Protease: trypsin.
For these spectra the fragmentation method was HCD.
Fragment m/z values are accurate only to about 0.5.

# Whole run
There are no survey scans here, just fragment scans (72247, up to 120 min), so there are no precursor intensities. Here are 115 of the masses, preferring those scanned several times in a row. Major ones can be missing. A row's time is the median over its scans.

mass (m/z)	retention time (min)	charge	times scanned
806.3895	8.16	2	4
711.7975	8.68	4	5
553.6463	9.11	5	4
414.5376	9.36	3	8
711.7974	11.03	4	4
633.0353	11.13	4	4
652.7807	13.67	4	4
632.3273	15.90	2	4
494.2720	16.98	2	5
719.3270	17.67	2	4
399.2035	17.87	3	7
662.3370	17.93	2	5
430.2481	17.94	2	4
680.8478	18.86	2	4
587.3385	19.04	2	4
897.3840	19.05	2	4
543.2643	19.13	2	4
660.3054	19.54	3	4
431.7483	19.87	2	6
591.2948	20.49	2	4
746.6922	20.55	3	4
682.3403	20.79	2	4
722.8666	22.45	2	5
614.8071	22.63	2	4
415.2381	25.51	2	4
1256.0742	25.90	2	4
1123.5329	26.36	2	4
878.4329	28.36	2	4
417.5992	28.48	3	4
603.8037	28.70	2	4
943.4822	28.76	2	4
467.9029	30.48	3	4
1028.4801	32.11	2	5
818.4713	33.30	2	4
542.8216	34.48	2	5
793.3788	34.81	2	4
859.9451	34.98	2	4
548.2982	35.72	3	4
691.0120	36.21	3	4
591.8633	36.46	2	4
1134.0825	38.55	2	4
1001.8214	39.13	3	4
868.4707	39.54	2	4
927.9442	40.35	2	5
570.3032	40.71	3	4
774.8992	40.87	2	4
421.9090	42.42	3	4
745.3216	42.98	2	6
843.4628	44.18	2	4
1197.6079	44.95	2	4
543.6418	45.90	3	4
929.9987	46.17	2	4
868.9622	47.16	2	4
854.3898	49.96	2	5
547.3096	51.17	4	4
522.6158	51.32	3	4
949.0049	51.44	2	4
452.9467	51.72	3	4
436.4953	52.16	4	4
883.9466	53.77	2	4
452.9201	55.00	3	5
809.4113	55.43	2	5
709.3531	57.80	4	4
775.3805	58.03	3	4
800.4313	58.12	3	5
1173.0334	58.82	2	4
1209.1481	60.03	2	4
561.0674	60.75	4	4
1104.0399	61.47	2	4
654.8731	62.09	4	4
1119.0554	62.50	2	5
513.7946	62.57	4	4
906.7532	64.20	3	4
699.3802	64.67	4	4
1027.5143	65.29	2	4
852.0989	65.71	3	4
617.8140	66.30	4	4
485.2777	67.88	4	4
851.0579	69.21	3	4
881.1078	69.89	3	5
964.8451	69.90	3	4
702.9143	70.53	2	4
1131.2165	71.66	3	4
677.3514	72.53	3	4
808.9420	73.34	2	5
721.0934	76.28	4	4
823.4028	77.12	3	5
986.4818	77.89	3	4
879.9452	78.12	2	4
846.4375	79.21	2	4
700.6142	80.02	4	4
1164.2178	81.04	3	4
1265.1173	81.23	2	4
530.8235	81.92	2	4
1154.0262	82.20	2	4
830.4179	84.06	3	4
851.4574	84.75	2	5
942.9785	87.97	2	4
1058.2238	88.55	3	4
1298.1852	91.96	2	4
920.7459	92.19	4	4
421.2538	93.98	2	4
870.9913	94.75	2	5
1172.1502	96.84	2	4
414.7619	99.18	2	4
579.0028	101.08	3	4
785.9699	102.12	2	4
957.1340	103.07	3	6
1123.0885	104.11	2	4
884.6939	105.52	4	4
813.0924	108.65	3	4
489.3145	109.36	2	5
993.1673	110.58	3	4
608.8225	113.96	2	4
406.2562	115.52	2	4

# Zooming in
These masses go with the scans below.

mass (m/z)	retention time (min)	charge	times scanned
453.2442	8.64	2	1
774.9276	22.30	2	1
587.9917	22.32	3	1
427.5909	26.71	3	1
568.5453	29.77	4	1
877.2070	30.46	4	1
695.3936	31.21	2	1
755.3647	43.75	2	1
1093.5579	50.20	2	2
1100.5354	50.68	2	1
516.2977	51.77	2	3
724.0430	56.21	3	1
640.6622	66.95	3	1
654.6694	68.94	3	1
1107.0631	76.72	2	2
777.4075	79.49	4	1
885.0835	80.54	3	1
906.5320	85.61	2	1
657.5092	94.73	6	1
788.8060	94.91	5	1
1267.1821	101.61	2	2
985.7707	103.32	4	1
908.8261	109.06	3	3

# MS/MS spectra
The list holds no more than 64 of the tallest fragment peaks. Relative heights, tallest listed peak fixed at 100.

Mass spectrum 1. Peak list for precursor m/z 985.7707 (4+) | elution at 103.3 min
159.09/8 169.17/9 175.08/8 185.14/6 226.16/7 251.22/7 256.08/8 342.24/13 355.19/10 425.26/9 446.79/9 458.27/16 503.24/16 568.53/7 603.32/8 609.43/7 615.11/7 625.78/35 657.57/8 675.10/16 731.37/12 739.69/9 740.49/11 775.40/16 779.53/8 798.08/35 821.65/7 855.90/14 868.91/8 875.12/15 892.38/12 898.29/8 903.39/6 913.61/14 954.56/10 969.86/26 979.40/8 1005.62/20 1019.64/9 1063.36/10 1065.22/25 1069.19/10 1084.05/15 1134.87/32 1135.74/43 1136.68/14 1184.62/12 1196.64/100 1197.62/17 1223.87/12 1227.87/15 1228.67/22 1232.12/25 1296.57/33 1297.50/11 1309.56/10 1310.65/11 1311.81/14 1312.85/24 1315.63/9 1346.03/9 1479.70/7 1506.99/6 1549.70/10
Top candidate: LHK(me3)AHYVLMNVEAPQEVIDELETTFRFNDAVIR
Probability correct: 30%
Close rivals: something unlisted 70%
Matched peaks: y20²⁺ = 1196.64, b9 = 1135.74, b10²⁺ = 625.78, y20³⁺ = 798.08, y22²⁺ = 1296.57, y16²⁺ = 969.86, y21²⁺ = 1232.12, y4 = 458.27, b11²⁺ = 675.10, b8²⁺ = 503.24, b6-NH3 or b13²⁺ = 775.40, y18²⁺ = 1084.05, b21-H2O²⁺ = 1227.87, y15²⁺ = 913.61, b9+i = 1136.68, y14²⁺ = 855.90, y17²⁺ = 1019.64, y23²⁺ = 1346.03, b12²⁺ = 739.69, y1 = 175.08, b2 = 251.22, b9²⁺ = 568.53

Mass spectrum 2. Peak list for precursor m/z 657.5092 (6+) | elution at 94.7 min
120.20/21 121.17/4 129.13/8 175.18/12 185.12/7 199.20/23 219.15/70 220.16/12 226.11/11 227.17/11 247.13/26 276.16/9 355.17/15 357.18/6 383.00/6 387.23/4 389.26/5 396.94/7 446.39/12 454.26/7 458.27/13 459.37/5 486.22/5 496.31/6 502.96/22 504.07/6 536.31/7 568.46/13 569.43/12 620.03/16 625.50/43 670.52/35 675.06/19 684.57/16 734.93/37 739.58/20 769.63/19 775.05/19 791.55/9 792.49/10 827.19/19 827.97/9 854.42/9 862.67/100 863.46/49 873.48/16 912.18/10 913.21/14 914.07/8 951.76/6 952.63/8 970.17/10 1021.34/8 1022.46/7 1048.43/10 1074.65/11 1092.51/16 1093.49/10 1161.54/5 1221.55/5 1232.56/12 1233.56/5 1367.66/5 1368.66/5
Top candidate: LHK(ac)AHYVLMNVEAPQEVIDELETTFRFNDAVIR
Probability correct: 75%
Close rivals: (ac)-LHKAHYVLMNVEAPQEVIDELETTFRFNDAVIR 5%; something unlisted 20%
Matched peaks, taking the likeliest candidate: b10²⁺ = 625.50, y12²⁺ = 734.93, y11²⁺ = 670.52, b4²⁺ = 247.13, b8²⁺ = 502.96, immonium F = 120.20, b12²⁺ = 739.58, b11²⁺ = 675.06, b13²⁺ = 775.05, b7-H2O = 873.48, y10²⁺ = 620.03, y4 = 458.27, b9²⁺ = 568.46, b7²⁺ = 446.39, b10-NH3 or y21²⁺ = 1232.56, y1 = 175.18, y16²⁺ = 970.17, b6 = 792.49, y13²⁺ = 791.55, b6²⁺ = 396.94, y4+i = 459.37, y3 = 387.23

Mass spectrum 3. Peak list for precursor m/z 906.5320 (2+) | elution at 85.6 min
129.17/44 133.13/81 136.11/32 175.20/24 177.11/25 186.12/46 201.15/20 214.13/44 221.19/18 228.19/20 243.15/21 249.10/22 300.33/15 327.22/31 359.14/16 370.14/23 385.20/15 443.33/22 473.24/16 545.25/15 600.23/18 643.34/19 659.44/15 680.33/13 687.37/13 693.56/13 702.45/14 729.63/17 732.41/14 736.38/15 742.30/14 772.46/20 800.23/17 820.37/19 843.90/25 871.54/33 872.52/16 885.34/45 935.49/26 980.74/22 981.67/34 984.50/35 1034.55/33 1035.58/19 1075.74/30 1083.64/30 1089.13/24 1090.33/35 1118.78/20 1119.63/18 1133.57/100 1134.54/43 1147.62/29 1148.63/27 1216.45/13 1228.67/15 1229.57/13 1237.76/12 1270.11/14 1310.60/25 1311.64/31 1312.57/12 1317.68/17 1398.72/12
Top candidate: NVLSSGK(carb)VIVEGINLVK
Probability correct: 90%
Matched peaks: a2 = 186.12, y1-H2O = 129.17, b2 = 214.13, y9 = 984.50, y8 = 871.54, y12 = 1311.64, b3 = 327.22, y10 = 1083.64, y7 = 772.46, y2-H2O = 228.19, y6 = 643.34, y15²⁺ = 800.23, y3 = 359.14, y8+i = 872.52, y4 or a5 = 473.24, y11-NH3 = 1237.76, y12+i = 1312.57, y13 = 1398.72

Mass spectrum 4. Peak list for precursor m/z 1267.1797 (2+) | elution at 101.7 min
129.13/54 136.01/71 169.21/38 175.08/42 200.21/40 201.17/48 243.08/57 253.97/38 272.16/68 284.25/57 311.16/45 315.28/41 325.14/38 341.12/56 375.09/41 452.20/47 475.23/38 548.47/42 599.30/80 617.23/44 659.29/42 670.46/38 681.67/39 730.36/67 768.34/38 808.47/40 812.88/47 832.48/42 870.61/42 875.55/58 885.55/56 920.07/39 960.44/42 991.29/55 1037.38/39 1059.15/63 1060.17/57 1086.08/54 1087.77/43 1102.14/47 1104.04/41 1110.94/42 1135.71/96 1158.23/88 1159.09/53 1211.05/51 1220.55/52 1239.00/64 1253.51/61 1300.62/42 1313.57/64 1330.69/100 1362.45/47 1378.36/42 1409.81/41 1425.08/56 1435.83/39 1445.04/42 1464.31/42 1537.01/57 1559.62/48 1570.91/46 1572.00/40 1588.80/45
Top candidate: no peptide assigned

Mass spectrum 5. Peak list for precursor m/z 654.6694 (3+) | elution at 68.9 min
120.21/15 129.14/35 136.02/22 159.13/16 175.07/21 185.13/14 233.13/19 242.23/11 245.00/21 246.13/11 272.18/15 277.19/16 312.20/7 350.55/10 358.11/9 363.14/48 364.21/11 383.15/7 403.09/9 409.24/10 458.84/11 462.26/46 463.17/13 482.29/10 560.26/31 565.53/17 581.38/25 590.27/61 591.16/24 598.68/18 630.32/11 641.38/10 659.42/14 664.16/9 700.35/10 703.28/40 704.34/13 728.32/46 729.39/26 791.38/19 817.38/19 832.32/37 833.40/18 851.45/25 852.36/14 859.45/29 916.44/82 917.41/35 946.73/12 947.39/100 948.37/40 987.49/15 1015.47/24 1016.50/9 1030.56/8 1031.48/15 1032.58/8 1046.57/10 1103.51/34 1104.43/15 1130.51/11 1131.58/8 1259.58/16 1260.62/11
Top candidate: (ac)-VPKDVFMGVDELQVGMR
Probability correct: 65%
Close rivals: something unlisted 35%
Matched peaks: y8 = 947.39, b8 = 916.44, y5 = 590.27, y3 = 363.14, y4 = 462.26, b6 = 728.32, y8+i = 948.37, y6 = 703.28, y7 = 832.32, b8+i = 917.41, y10 = 1103.51, b7 = 859.45, b6+i = 729.39, b5 = 581.38, y5+i = 591.16, b9 = 1015.47, y1 = 175.07, b14-H2O²⁺ = 791.38, y7+i = 833.40, b11 = 1259.58, y10+i = 1104.43, y6+i = 704.34, y4+i = 463.17, b11²⁺ = 630.32, b11+i = 1260.62, b8²⁺ = 458.84, y3+i = 364.21, b10 = 1130.51, a6 = 700.35, y9 = 1046.57, b4 = 482.29, b9+i = 1016.50, b10+i = 1131.58

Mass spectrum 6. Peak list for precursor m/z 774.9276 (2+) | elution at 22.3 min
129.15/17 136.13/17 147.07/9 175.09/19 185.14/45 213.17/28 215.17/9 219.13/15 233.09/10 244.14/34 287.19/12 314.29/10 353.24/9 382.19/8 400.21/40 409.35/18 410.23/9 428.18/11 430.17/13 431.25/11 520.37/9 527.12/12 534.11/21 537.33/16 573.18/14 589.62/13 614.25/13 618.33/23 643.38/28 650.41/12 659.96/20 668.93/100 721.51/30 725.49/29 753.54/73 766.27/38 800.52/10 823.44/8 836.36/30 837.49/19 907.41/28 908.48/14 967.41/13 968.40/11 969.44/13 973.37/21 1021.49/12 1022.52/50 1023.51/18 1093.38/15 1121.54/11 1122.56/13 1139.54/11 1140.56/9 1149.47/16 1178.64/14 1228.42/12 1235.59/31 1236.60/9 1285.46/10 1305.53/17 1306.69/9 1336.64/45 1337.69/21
Top candidate: VLTGGVDAN(deam)ALHRPK
Probability correct: 98%
Matched peaks: y13²⁺ = 668.93, y9 = 1022.52, a2 = 185.14, y13 = 1336.64, y3 = 400.21, p-H2O²⁺ = 766.27, y2 = 244.14, y12 = 1235.59, y7 = 836.36, y6 = 721.51, y14²⁺ = 725.49, y8 = 907.41, b2 = 213.17, y12²⁺ = 618.33, y13+i = 1337.69, y7+i = 837.49, y9+i = 1023.51, y1-H2O = 129.15, b13 = 1305.53, y4 = 537.33, b12 = 1149.47, y8+i = 908.48, y11 = 1178.64, b6 = 527.12, y5 = 650.41, y10 = 1121.54, b5 = 428.18, b3 = 314.29, b4-H2O = 353.24, y12+i = 1236.60, b13+i = 1306.69, y1 = 147.07, y3-H2O = 382.19

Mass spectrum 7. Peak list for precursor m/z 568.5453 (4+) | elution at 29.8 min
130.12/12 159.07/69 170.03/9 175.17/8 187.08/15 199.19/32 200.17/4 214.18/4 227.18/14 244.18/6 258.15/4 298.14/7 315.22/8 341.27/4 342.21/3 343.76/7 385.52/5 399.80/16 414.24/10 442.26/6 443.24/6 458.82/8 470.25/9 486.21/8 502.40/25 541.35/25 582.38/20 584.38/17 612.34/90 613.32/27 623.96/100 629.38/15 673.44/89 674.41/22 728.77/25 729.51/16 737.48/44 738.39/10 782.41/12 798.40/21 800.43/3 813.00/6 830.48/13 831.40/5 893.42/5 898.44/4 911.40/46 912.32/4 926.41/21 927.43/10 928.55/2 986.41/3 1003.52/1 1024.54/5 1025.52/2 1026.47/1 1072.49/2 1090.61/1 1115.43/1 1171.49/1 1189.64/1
Top candidate: RIAEAAWQVNESTENIGARR
Probability correct: 99%
Matched peaks: y11²⁺ = 623.96, b6 = 612.34, y12²⁺ = 673.44, immonium W = 159.07, y13²⁺ = 737.48, b6+i = 613.32, y9²⁺ = 502.40, b5 = 541.35, b8 = 926.41, b7 = 798.40, a6 = 584.38, b7²⁺ = 399.80, y14²⁺ = 830.48, b8+i = 927.43, b4 = 470.25, y8²⁺ = 458.82, y1 = 175.17, y6²⁺ = 343.76, b3 = 341.27, y9-NH3 = 986.41, y9 = 1003.52

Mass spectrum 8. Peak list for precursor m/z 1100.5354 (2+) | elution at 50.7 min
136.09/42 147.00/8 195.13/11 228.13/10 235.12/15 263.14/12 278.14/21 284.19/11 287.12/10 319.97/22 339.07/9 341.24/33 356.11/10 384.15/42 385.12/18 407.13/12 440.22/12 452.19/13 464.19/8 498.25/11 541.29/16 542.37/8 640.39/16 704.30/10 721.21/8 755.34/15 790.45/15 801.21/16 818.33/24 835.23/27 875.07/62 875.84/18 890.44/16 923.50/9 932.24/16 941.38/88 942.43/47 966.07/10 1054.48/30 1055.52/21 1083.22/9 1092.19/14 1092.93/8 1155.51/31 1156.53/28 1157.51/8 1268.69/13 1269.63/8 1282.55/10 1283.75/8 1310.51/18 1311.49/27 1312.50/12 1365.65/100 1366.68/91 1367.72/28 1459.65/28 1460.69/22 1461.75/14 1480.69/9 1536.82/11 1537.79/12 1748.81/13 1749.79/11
Top candidate: SSYNPDGNPLTIGEDVTVGHK
Probability correct: 90%
Matched peaks: y13 = 1365.65, y13+i = 1366.68, y9 = 941.38, y17²⁺ = 875.07, y9+i = 942.43, immonium Y = 136.09, y3 = 341.24, y11 = 1155.51, y10 = 1054.48, y11+i = 1156.53, b8 = 835.23, b3-H2O = 319.97, y10+i = 1055.52, b9 = 932.24, y5 = 541.29, y6 = 640.39, y7 = 755.34, y17 = 1748.81, b4 = 452.19, y12 = 1268.69, y4 = 440.22, y15+i = 1537.79, y17+i = 1749.79, y15 = 1536.82, y2 = 284.19, b7-NH3 = 704.30, y12+i = 1269.63, y1 or a2 = 147.00, y5+i = 542.37, b7 = 721.21

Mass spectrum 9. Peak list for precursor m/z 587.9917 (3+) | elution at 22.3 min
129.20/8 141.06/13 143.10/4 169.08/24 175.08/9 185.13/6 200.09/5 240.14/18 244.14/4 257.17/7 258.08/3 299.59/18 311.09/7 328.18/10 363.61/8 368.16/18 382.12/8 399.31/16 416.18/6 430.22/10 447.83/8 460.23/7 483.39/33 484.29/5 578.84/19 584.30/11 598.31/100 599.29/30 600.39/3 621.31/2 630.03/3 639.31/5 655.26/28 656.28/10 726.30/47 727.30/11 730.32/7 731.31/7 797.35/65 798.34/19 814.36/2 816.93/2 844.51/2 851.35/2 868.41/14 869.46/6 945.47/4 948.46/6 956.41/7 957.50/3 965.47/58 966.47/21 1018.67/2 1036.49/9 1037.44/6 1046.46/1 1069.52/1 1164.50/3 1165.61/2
Top candidate: KESAPAAAAPAAQPALAAR
Probability correct: 99%
Matched peaks: y6 = 598.31, y8 or b9 = 797.35, y10 or b11 = 965.47, b8 or y7 = 726.30, y10²⁺ or b11²⁺ = 483.39, y6+i = 599.29, b7 = 655.26, b2-H2O = 240.14, y6²⁺ = 299.59, b9²⁺ or y8²⁺ = 399.31, y9 = 868.41, b6 = 584.30, y4 = 430.22, b7²⁺ or b3-NH3 = 328.18, b7+i = 656.28, y11 or b12 = 1036.49, y1 = 175.08, b10²⁺ = 447.83, b5²⁺ = 257.17, y9+i = 869.46, b4 = 416.18, b2 = 258.08, b13 = 1164.50, b13+i = 1165.61

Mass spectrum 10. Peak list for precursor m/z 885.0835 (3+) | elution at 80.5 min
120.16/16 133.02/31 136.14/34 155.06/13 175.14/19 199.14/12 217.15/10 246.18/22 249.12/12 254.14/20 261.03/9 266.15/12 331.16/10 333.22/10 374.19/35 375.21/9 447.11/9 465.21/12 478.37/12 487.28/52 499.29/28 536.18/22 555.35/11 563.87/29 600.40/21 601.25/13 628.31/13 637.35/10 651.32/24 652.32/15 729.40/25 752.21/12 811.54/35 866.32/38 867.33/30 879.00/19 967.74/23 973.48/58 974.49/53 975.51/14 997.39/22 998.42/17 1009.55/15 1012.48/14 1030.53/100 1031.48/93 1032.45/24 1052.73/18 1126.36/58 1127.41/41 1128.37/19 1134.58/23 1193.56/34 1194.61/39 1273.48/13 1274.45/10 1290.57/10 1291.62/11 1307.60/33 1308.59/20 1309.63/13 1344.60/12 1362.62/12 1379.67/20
Top candidate: AAEEQEALREFMAVMGTEEERAR
Probability correct: 90%
Matched peaks: b20²⁺ = 1126.36, b7 = 729.40, b18²⁺ = 997.39, y2 = 246.18, y12 = 1379.67, b3-H2O = 254.14, y1 = 175.14, immonium F = 120.16, y4²⁺ = 266.15, y22²⁺ = 1291.62

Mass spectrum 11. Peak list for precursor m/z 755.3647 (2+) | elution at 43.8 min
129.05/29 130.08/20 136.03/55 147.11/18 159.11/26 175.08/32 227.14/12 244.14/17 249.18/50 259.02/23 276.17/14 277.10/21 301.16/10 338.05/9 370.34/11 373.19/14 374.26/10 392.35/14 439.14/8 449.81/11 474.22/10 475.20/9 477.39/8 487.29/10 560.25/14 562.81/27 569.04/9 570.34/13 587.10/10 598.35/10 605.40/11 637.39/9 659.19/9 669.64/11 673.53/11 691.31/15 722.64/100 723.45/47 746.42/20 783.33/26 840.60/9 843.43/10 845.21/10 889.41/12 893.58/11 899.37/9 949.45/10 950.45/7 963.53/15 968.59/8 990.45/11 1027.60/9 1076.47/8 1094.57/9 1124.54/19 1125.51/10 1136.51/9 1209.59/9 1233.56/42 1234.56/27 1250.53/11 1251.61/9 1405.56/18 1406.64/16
Top candidate: unknown

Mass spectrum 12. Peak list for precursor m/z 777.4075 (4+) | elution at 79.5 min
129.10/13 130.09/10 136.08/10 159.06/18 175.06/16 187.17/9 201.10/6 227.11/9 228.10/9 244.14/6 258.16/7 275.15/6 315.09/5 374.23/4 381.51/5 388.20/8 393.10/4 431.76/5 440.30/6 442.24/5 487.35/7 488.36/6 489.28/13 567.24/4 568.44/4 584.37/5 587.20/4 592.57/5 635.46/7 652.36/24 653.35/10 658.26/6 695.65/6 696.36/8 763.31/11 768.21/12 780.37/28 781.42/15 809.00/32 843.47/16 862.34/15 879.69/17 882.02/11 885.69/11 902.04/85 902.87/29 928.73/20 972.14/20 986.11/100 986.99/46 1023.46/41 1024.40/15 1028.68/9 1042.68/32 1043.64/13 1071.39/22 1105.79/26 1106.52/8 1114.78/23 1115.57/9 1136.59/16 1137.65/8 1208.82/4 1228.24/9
Top candidate: SLNRIYDQMLRPEWPALGSVQYTIQK
Probability correct: 99%
Matched peaks: b16²⁺ = 986.11, b14²⁺ = 902.04, y9 = 1023.46, b17²⁺ = 1042.68, b13²⁺ = 809.00, y6 = 780.37, y5 = 652.36, b19²⁺ or y19-NH3²⁺ = 1114.78, b18²⁺ = 1071.39, immonium W = 159.06, y10 = 1136.59, b7 = 862.34, y6+i = 781.42, y9+i = 1024.40, y1-H2O = 129.10, y4 = 489.28, y6-NH3 = 763.31, y5+i = 653.35, immonium Y = 136.08, b21²⁺ = 1228.24, b11²⁺ = 696.36, y3 = 388.20, y10+i = 1137.65, y2-NH3 = 258.16, y2 = 275.15, y7²⁺ = 440.30, b2 = 201.10, b7²⁺ = 431.76, b5 = 584.37, b3 = 315.09, b6²⁺ = 374.23, b5-NH3 = 567.24

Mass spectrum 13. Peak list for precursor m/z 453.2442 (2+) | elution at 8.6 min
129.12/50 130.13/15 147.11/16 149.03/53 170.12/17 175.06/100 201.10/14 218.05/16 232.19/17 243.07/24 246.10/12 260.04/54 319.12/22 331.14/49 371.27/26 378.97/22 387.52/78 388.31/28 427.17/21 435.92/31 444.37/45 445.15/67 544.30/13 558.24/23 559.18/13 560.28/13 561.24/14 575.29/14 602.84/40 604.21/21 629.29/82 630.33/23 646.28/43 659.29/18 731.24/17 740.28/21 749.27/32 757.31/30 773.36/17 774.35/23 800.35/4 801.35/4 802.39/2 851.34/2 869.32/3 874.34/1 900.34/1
Top candidate: MQALMRR
Probability correct: 99%
Matched peaks: y1 = 175.06, y6²⁺ = 387.52, b2 = 260.04, y2 = 331.14, p-H2O²⁺ = 444.37, y5 = 646.28, b2-NH3 = 243.07, y4-NH3 or b5-NH3 = 558.24, y6 = 774.35, b4-NH3 = 427.17, b6 = 731.24, a2 = 232.19, y4 = 575.29

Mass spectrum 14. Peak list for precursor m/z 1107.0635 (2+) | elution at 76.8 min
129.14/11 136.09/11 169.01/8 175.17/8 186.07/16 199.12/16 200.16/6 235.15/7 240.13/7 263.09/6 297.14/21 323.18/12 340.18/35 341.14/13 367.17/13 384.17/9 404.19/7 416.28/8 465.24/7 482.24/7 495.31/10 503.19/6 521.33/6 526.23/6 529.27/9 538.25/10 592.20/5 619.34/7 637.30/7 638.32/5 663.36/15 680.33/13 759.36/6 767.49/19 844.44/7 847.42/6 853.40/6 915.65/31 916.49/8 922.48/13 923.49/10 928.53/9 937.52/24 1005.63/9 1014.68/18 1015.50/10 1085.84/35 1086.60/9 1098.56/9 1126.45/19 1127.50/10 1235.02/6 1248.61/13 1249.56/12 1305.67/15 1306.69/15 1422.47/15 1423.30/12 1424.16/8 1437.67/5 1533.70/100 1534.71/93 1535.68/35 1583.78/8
Top candidate: AAPTPAK(carb)PMGPNDYMVIGLAR
Probability correct: 45%
Close rivals: (carb)-AAPTPAKPMGPNDYMVIGLAR 45%
Matched peaks, taking the likeliest candidate: y14 = 1533.70, y14+i = 1534.71, y14²⁺ = 767.49, y12+i = 1306.69, b7-NH3 = 663.36, y12 = 1305.67, b4 = 341.14, y11 = 1248.61, b7 = 680.33, y8 = 922.48, y11+i = 1249.56, b4-H2O = 323.18, immonium Y = 136.09, y5 = 529.27, y4 = 416.28, y1 = 175.17, b13-H2O²⁺ = 637.30, b3 = 240.13, y15²⁺ = 853.40, b14-NH3 = 1437.67

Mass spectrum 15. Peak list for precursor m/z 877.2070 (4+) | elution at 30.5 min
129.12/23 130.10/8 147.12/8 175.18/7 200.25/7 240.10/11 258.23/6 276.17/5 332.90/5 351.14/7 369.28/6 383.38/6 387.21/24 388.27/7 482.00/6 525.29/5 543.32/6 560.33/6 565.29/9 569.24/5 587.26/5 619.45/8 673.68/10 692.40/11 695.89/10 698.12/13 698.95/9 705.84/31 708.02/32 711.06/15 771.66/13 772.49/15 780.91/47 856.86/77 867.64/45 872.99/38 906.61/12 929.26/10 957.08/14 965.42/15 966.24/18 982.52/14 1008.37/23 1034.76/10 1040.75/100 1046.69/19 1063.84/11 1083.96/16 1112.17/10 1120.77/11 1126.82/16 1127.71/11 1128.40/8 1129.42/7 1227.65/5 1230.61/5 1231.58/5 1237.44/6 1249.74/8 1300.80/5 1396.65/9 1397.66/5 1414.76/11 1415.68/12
Top candidate: KEEPPGGSDHSGARPIPGPPKPSGPGLGSLASSSVAK
Probability correct: 90%
Matched peaks: y34³⁺ = 1040.75, b17²⁺ = 856.86, b27³⁺ = 867.64, p-H2O⁴⁺ = 872.99, y16²⁺ = 708.02, b3 = 387.21, y33³⁺ = 1008.37, y1-H2O = 129.12, b21²⁺ = 1046.69, y36³⁺ = 1126.82, y35³⁺ = 1083.96, b20²⁺ = 982.52, y31³⁺ = 957.08, b21³⁺ = 698.12, y16+i = 1415.68, y10 = 906.61, y16 = 1414.76, b2-H2O = 240.10, y16-H2O = 1396.65, b13 = 1249.74, y1 = 147.12, b3+i = 388.27, y2-H2O = 200.25, b2 = 258.23, y6-H2O = 560.33, b3-H2O = 369.28, y16-H2O+i = 1397.66, y13²⁺ = 587.26, y27-H2O²⁺ = 1227.65, y14 = 1230.61

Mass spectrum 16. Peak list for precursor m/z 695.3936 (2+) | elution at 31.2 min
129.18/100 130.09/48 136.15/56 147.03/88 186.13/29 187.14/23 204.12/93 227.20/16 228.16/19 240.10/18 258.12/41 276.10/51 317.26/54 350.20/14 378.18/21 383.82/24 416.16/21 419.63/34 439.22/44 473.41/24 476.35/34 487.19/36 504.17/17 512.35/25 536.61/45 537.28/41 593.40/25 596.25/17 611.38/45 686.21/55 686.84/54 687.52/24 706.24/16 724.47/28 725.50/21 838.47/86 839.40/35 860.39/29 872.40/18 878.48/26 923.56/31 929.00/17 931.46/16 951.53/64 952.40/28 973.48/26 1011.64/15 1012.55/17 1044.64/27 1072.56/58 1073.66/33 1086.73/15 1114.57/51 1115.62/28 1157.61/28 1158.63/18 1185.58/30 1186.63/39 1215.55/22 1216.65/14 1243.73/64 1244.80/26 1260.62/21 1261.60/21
Top candidate: NRQIVLNLYEK
Probability correct: 99%
Matched peaks: y1 = 147.03, b7 = 838.47, b8 = 951.53, b10 = 1243.73, immonium Y = 136.15, p-H2O²⁺ = 686.21, b9 = 1114.57, y2 = 276.10, b5 = 611.38, y3 = 439.22, b7+i = 839.40, b8²⁺ = 476.35, b6 = 724.47, b9+i = 1115.62, b8+i = 952.40, y7 = 878.48, b10+i = 1244.80, b4 = 512.35, b5-H2O = 593.40

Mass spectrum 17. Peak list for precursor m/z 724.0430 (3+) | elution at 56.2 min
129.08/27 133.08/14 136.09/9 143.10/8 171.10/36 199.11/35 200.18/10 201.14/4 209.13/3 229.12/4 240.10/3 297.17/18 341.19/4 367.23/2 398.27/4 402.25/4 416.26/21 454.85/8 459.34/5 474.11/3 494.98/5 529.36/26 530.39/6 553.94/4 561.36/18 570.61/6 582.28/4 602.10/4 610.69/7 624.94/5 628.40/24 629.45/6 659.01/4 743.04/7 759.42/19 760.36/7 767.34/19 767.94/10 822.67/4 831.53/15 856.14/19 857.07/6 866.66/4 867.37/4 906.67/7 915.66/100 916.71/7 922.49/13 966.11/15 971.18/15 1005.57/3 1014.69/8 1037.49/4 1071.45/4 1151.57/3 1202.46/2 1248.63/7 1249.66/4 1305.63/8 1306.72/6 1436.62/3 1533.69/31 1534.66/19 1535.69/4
Top candidate: AAPTPAKPMGPNDYMVIGLAR
Probability correct: 99%
Matched peaks: y17²⁺ = 915.66, b4²⁺ = 171.10, y14 = 1533.69, y5 = 529.36, y6 = 628.40, y4 = 416.26, y7 = 759.42, y14+i = 1534.66, y14²⁺ = 767.34, y15²⁺ = 831.53, y18²⁺ = 966.11, y8 or b10 = 922.49, immonium Y = 136.09, y12 = 1305.63, b2 = 143.10, y19²⁺ = 1014.69, y7+i = 760.36, y6+i = 629.45, y12+i = 1306.72, y5+i = 530.39, y9 = 1037.49, y2-NH3 = 229.12, y4-H2O = 398.27, b3 = 240.10, y19-H2O²⁺ = 1005.57, y13 = 1436.62, y10 = 1151.57

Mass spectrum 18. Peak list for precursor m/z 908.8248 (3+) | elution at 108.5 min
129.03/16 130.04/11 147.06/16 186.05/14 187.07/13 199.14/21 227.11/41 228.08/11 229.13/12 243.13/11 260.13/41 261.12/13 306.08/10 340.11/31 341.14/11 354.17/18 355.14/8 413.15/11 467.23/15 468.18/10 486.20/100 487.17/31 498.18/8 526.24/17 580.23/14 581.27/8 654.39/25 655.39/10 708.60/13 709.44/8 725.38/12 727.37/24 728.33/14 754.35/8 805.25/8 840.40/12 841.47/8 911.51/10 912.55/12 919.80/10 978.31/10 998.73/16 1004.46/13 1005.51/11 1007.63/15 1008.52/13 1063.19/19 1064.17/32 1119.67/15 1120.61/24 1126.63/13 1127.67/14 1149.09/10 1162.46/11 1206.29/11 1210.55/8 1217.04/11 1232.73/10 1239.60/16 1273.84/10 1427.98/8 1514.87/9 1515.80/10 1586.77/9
Top candidate: TDHILFIASGAFQIAKPSDLIPELQ
Probability correct: 99%
Matched peaks: y4 = 486.20, y2 = 260.13, y4+i = 487.17, b21²⁺ or y21-H2O²⁺ = 1120.61, b6 = 727.37, b2-H2O = 199.14, b3 = 354.17, y1-H2O = 129.03, y1 = 147.06, b4 = 467.23, b6+i = 728.33, b5 = 580.23, b11 = 1126.63, b7 = 840.40, y2-NH3 = 243.13, b14+i = 1515.80, b8 = 911.51, b14 = 1514.87, b7+i = 841.47, y11 = 1210.55

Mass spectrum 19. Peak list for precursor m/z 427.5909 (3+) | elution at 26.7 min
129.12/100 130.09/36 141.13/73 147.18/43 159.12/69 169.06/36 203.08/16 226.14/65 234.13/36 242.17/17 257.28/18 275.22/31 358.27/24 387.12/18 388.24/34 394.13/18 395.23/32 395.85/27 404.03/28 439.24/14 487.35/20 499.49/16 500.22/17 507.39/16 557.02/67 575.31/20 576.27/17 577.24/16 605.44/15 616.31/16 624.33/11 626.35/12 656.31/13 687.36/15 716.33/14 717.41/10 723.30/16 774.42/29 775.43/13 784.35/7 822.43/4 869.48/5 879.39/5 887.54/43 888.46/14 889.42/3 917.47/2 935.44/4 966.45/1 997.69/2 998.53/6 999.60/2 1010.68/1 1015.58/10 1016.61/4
Top candidate: APPQISAEVLKK
Probability correct: 99%
Matched peaks: y1-H2O = 129.12, a2 = 141.13, y10²⁺ = 557.02, y8 = 887.54, y1 = 147.18, b2 = 169.06, y3 = 388.24, y2 = 275.22, y7 = 774.42, y11³⁺ = 404.03, y4 = 487.35, b4 = 394.13, b5 = 507.39, y5 = 616.31, y9-H2O²⁺ = 499.49, y6 = 687.36, y11²⁺ = 605.44, y8+i = 888.46, y7+i = 775.43, y9 = 1015.58, y9-NH3 = 998.53, y8-H2O = 869.48, y9+i = 1016.61, y9-NH3+i = 999.60

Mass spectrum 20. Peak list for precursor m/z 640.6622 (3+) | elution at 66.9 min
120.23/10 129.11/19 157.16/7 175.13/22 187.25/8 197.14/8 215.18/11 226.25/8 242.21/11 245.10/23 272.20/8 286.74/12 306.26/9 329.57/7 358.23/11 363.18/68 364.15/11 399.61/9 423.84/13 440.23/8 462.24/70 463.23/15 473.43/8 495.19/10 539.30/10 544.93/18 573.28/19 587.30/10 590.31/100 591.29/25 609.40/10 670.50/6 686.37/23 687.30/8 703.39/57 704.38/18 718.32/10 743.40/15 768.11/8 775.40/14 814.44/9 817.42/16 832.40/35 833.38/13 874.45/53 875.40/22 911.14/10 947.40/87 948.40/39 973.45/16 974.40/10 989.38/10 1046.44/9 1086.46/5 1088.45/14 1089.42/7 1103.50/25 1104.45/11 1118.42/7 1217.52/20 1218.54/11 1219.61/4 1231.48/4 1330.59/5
Top candidate: VPKDVFMGVDELQVGMR
Probability correct: 99%
Matched peaks: y5 = 590.31, y8 = 947.40, y4 = 462.24, y3 = 363.18, y6 = 703.39, b8 = 874.45, y8+i = 948.40, y7 = 832.40, y10 = 1103.50, y5+i = 591.29, b6 = 686.37, y1 = 175.13, b8+i = 875.40, b11 or y11-NH3 = 1217.52, y5-NH3 = 573.28, b10²⁺ = 544.93, y6+i = 704.38, b7 = 817.42, b9 = 973.45, y4+i = 463.23, b10 = 1088.45, y7+i = 833.38, y10+i = 1104.45, y3+i = 364.15, b9+i = 974.40, b5 = 539.30, b11²⁺ = 609.40, y16²⁺ = 911.14, y7-H2O = 814.44, y9 = 1046.44, y2 = 306.26, b2 = 197.14, b4 = 440.23, b6+i = 687.30, y1-H2O = 157.16, b10+i = 1089.42, b12 = 1330.59, y10-NH3 = 1086.46

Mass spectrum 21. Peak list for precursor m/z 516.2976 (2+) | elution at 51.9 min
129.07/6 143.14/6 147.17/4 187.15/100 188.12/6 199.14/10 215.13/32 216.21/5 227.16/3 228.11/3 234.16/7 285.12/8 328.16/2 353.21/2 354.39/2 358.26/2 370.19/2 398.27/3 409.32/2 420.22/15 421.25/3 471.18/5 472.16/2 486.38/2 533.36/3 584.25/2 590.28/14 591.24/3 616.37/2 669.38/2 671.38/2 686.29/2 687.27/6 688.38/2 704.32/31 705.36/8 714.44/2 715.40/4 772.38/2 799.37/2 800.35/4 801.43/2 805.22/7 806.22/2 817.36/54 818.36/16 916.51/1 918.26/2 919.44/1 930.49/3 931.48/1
Top candidate: TLINGLWSK
Probability correct: 99%
Matched peaks: a2 = 187.15, y7 = 817.36, b2 = 215.13, y6 = 704.32, y7+i = 818.36, y3 = 420.22, y5 = 590.28, y6+i = 705.36, y2 = 234.16, y1-H2O = 129.07, y6-NH3 = 687.27, y1 = 147.17, y7-NH3 = 800.35, y4 = 533.36, y5+i = 591.24, y3+i = 421.25, y8 = 930.49, y6-NH3+i = 688.38, b3 = 328.16, y7²⁺ = 409.32, y7-H2O = 799.37, y7-NH3+i = 801.43, y8+i = 931.48

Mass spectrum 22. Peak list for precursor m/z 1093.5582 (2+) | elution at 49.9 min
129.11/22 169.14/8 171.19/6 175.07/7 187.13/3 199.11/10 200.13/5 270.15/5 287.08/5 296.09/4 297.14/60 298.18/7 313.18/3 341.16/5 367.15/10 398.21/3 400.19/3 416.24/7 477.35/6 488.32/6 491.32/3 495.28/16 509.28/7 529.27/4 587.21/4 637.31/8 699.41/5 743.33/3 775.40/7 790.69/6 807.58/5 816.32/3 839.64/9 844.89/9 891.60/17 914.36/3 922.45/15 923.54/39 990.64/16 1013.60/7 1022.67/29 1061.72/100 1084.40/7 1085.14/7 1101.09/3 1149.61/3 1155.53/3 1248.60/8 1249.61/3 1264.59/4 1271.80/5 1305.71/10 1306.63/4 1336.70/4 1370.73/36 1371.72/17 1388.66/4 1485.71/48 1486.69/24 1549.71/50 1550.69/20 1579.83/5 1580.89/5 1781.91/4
Against scan 17, this peptide measures about 15.99 Da heavier. Recurring here: that scan's y4, y5 and y12. Shifted by that mass, divided by the ion's charge: scan 17's y14 to 1549.71, y14²⁺ to 775.40, y15²⁺ to 839.64, y17²⁺ to 923.54, y19²⁺ to 1022.67.
Top candidate: AAPTPAKPM(ox)GPNDYMVIGLAR
Probability correct: 95%
Matched peaks: y14 = 1549.71, y17²⁺ = 923.54, y19²⁺ = 1022.67, y14+i = 1550.69, y8 = 922.45, y12 = 1305.71, y15²⁺ = 839.64, y11 = 1248.60, b7 = 637.31, b6 = 509.28, y14²⁺ = 775.40, y19-H2O²⁺ = 1013.60, y4 = 416.24, y1 = 175.07, y5 = 529.27, b13 = 1264.59, y12+i = 1306.63, b12 = 1149.61, y11+i = 1249.61, b6-H2O = 491.32, a4 = 313.18, y4-H2O = 398.21

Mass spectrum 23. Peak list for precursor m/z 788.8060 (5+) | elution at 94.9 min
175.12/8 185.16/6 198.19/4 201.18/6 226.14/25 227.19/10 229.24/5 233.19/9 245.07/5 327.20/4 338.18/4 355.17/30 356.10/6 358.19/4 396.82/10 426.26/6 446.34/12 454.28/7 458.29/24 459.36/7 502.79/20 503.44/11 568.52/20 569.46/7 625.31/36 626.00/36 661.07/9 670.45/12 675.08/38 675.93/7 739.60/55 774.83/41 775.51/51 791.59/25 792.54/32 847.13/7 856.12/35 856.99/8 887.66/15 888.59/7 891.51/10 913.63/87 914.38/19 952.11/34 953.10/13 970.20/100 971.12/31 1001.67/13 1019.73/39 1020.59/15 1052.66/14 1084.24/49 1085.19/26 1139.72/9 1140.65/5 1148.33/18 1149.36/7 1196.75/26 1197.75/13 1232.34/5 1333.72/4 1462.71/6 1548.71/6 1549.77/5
Top candidate: LHK(ac)AHYVLMNVEAPQEVIDELETTFRFNDAVIR
Probability correct: 90%
Matched peaks: y16²⁺ = 970.20, y15²⁺ = 913.63, b12²⁺ = 739.60, y18²⁺ = 1084.24, b13²⁺ = 774.83, y17²⁺ = 1019.73, b11²⁺ = 675.08, b10²⁺ = 625.31, y14²⁺ = 856.12, b16²⁺ = 952.11, b6 = 792.54, y20²⁺ = 1196.75, y13²⁺ = 791.59, y4 = 458.29, b9²⁺ = 568.52, b8²⁺ = 502.79, y19²⁺ = 1148.33, b15²⁺ = 887.66, b17²⁺ = 1001.67, b7²⁺ = 446.34, y11²⁺ or y6-NH3 = 670.45, b7 = 891.51, b6²⁺ = 396.82, b2-H2O = 233.19, y1 = 175.12, y4+i = 459.36, b13 = 1548.71, y21²⁺ = 1232.34, b13+i = 1549.77

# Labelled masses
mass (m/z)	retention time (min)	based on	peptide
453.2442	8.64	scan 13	MQALMRR
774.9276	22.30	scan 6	VLTGGVDAN(deam)ALHRPK
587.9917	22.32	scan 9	KESAPAAAAPAAQPALAAR
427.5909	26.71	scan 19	APPQISAEVLKK
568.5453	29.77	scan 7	RIAEAAWQVNESTENIGARR
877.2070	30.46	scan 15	KEEPPGGSDHSGARPIPGPPKPSGPGLGSLASSSVAK
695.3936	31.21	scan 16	NRQIVLNLYEK
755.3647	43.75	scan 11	unlabelled
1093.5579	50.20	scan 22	AAPTPAKPM(ox)GPNDYMVIGLAR
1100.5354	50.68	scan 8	SSYNPDGNPLTIGEDVTVGHK
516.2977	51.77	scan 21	TLINGLWSK
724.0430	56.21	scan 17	AAPTPAKPMGPNDYMVIGLAR
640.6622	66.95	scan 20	VPKDVFMGVDELQVGMR
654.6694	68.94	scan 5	(ac)-VPKDVFMGVDELQVGMR (uncertain)
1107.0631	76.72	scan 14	AAPTPAK(carb)PMGPNDYMVIGLAR (site uncertain)
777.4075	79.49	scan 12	SLNRIYDQMLRPEWPALGSVQYTIQK
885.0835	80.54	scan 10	AAEEQEALREFMAVMGTEEERAR
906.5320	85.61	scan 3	NVLSSGK(carb)VIVEGINLVK
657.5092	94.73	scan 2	LHK(ac)AHYVLMNVEAPQEVIDELETTFRFNDAVIR (uncertain)
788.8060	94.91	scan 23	LHK(ac)AHYVLMNVEAPQEVIDELETTFRFNDAVIR
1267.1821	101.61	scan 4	unlabelled
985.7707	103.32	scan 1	LHK(me3)AHYVLMNVEAPQEVIDELETTFRFNDAVIR (only a guess)
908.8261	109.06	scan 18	TDHILFIASGAFQIAKPSDLIPELQ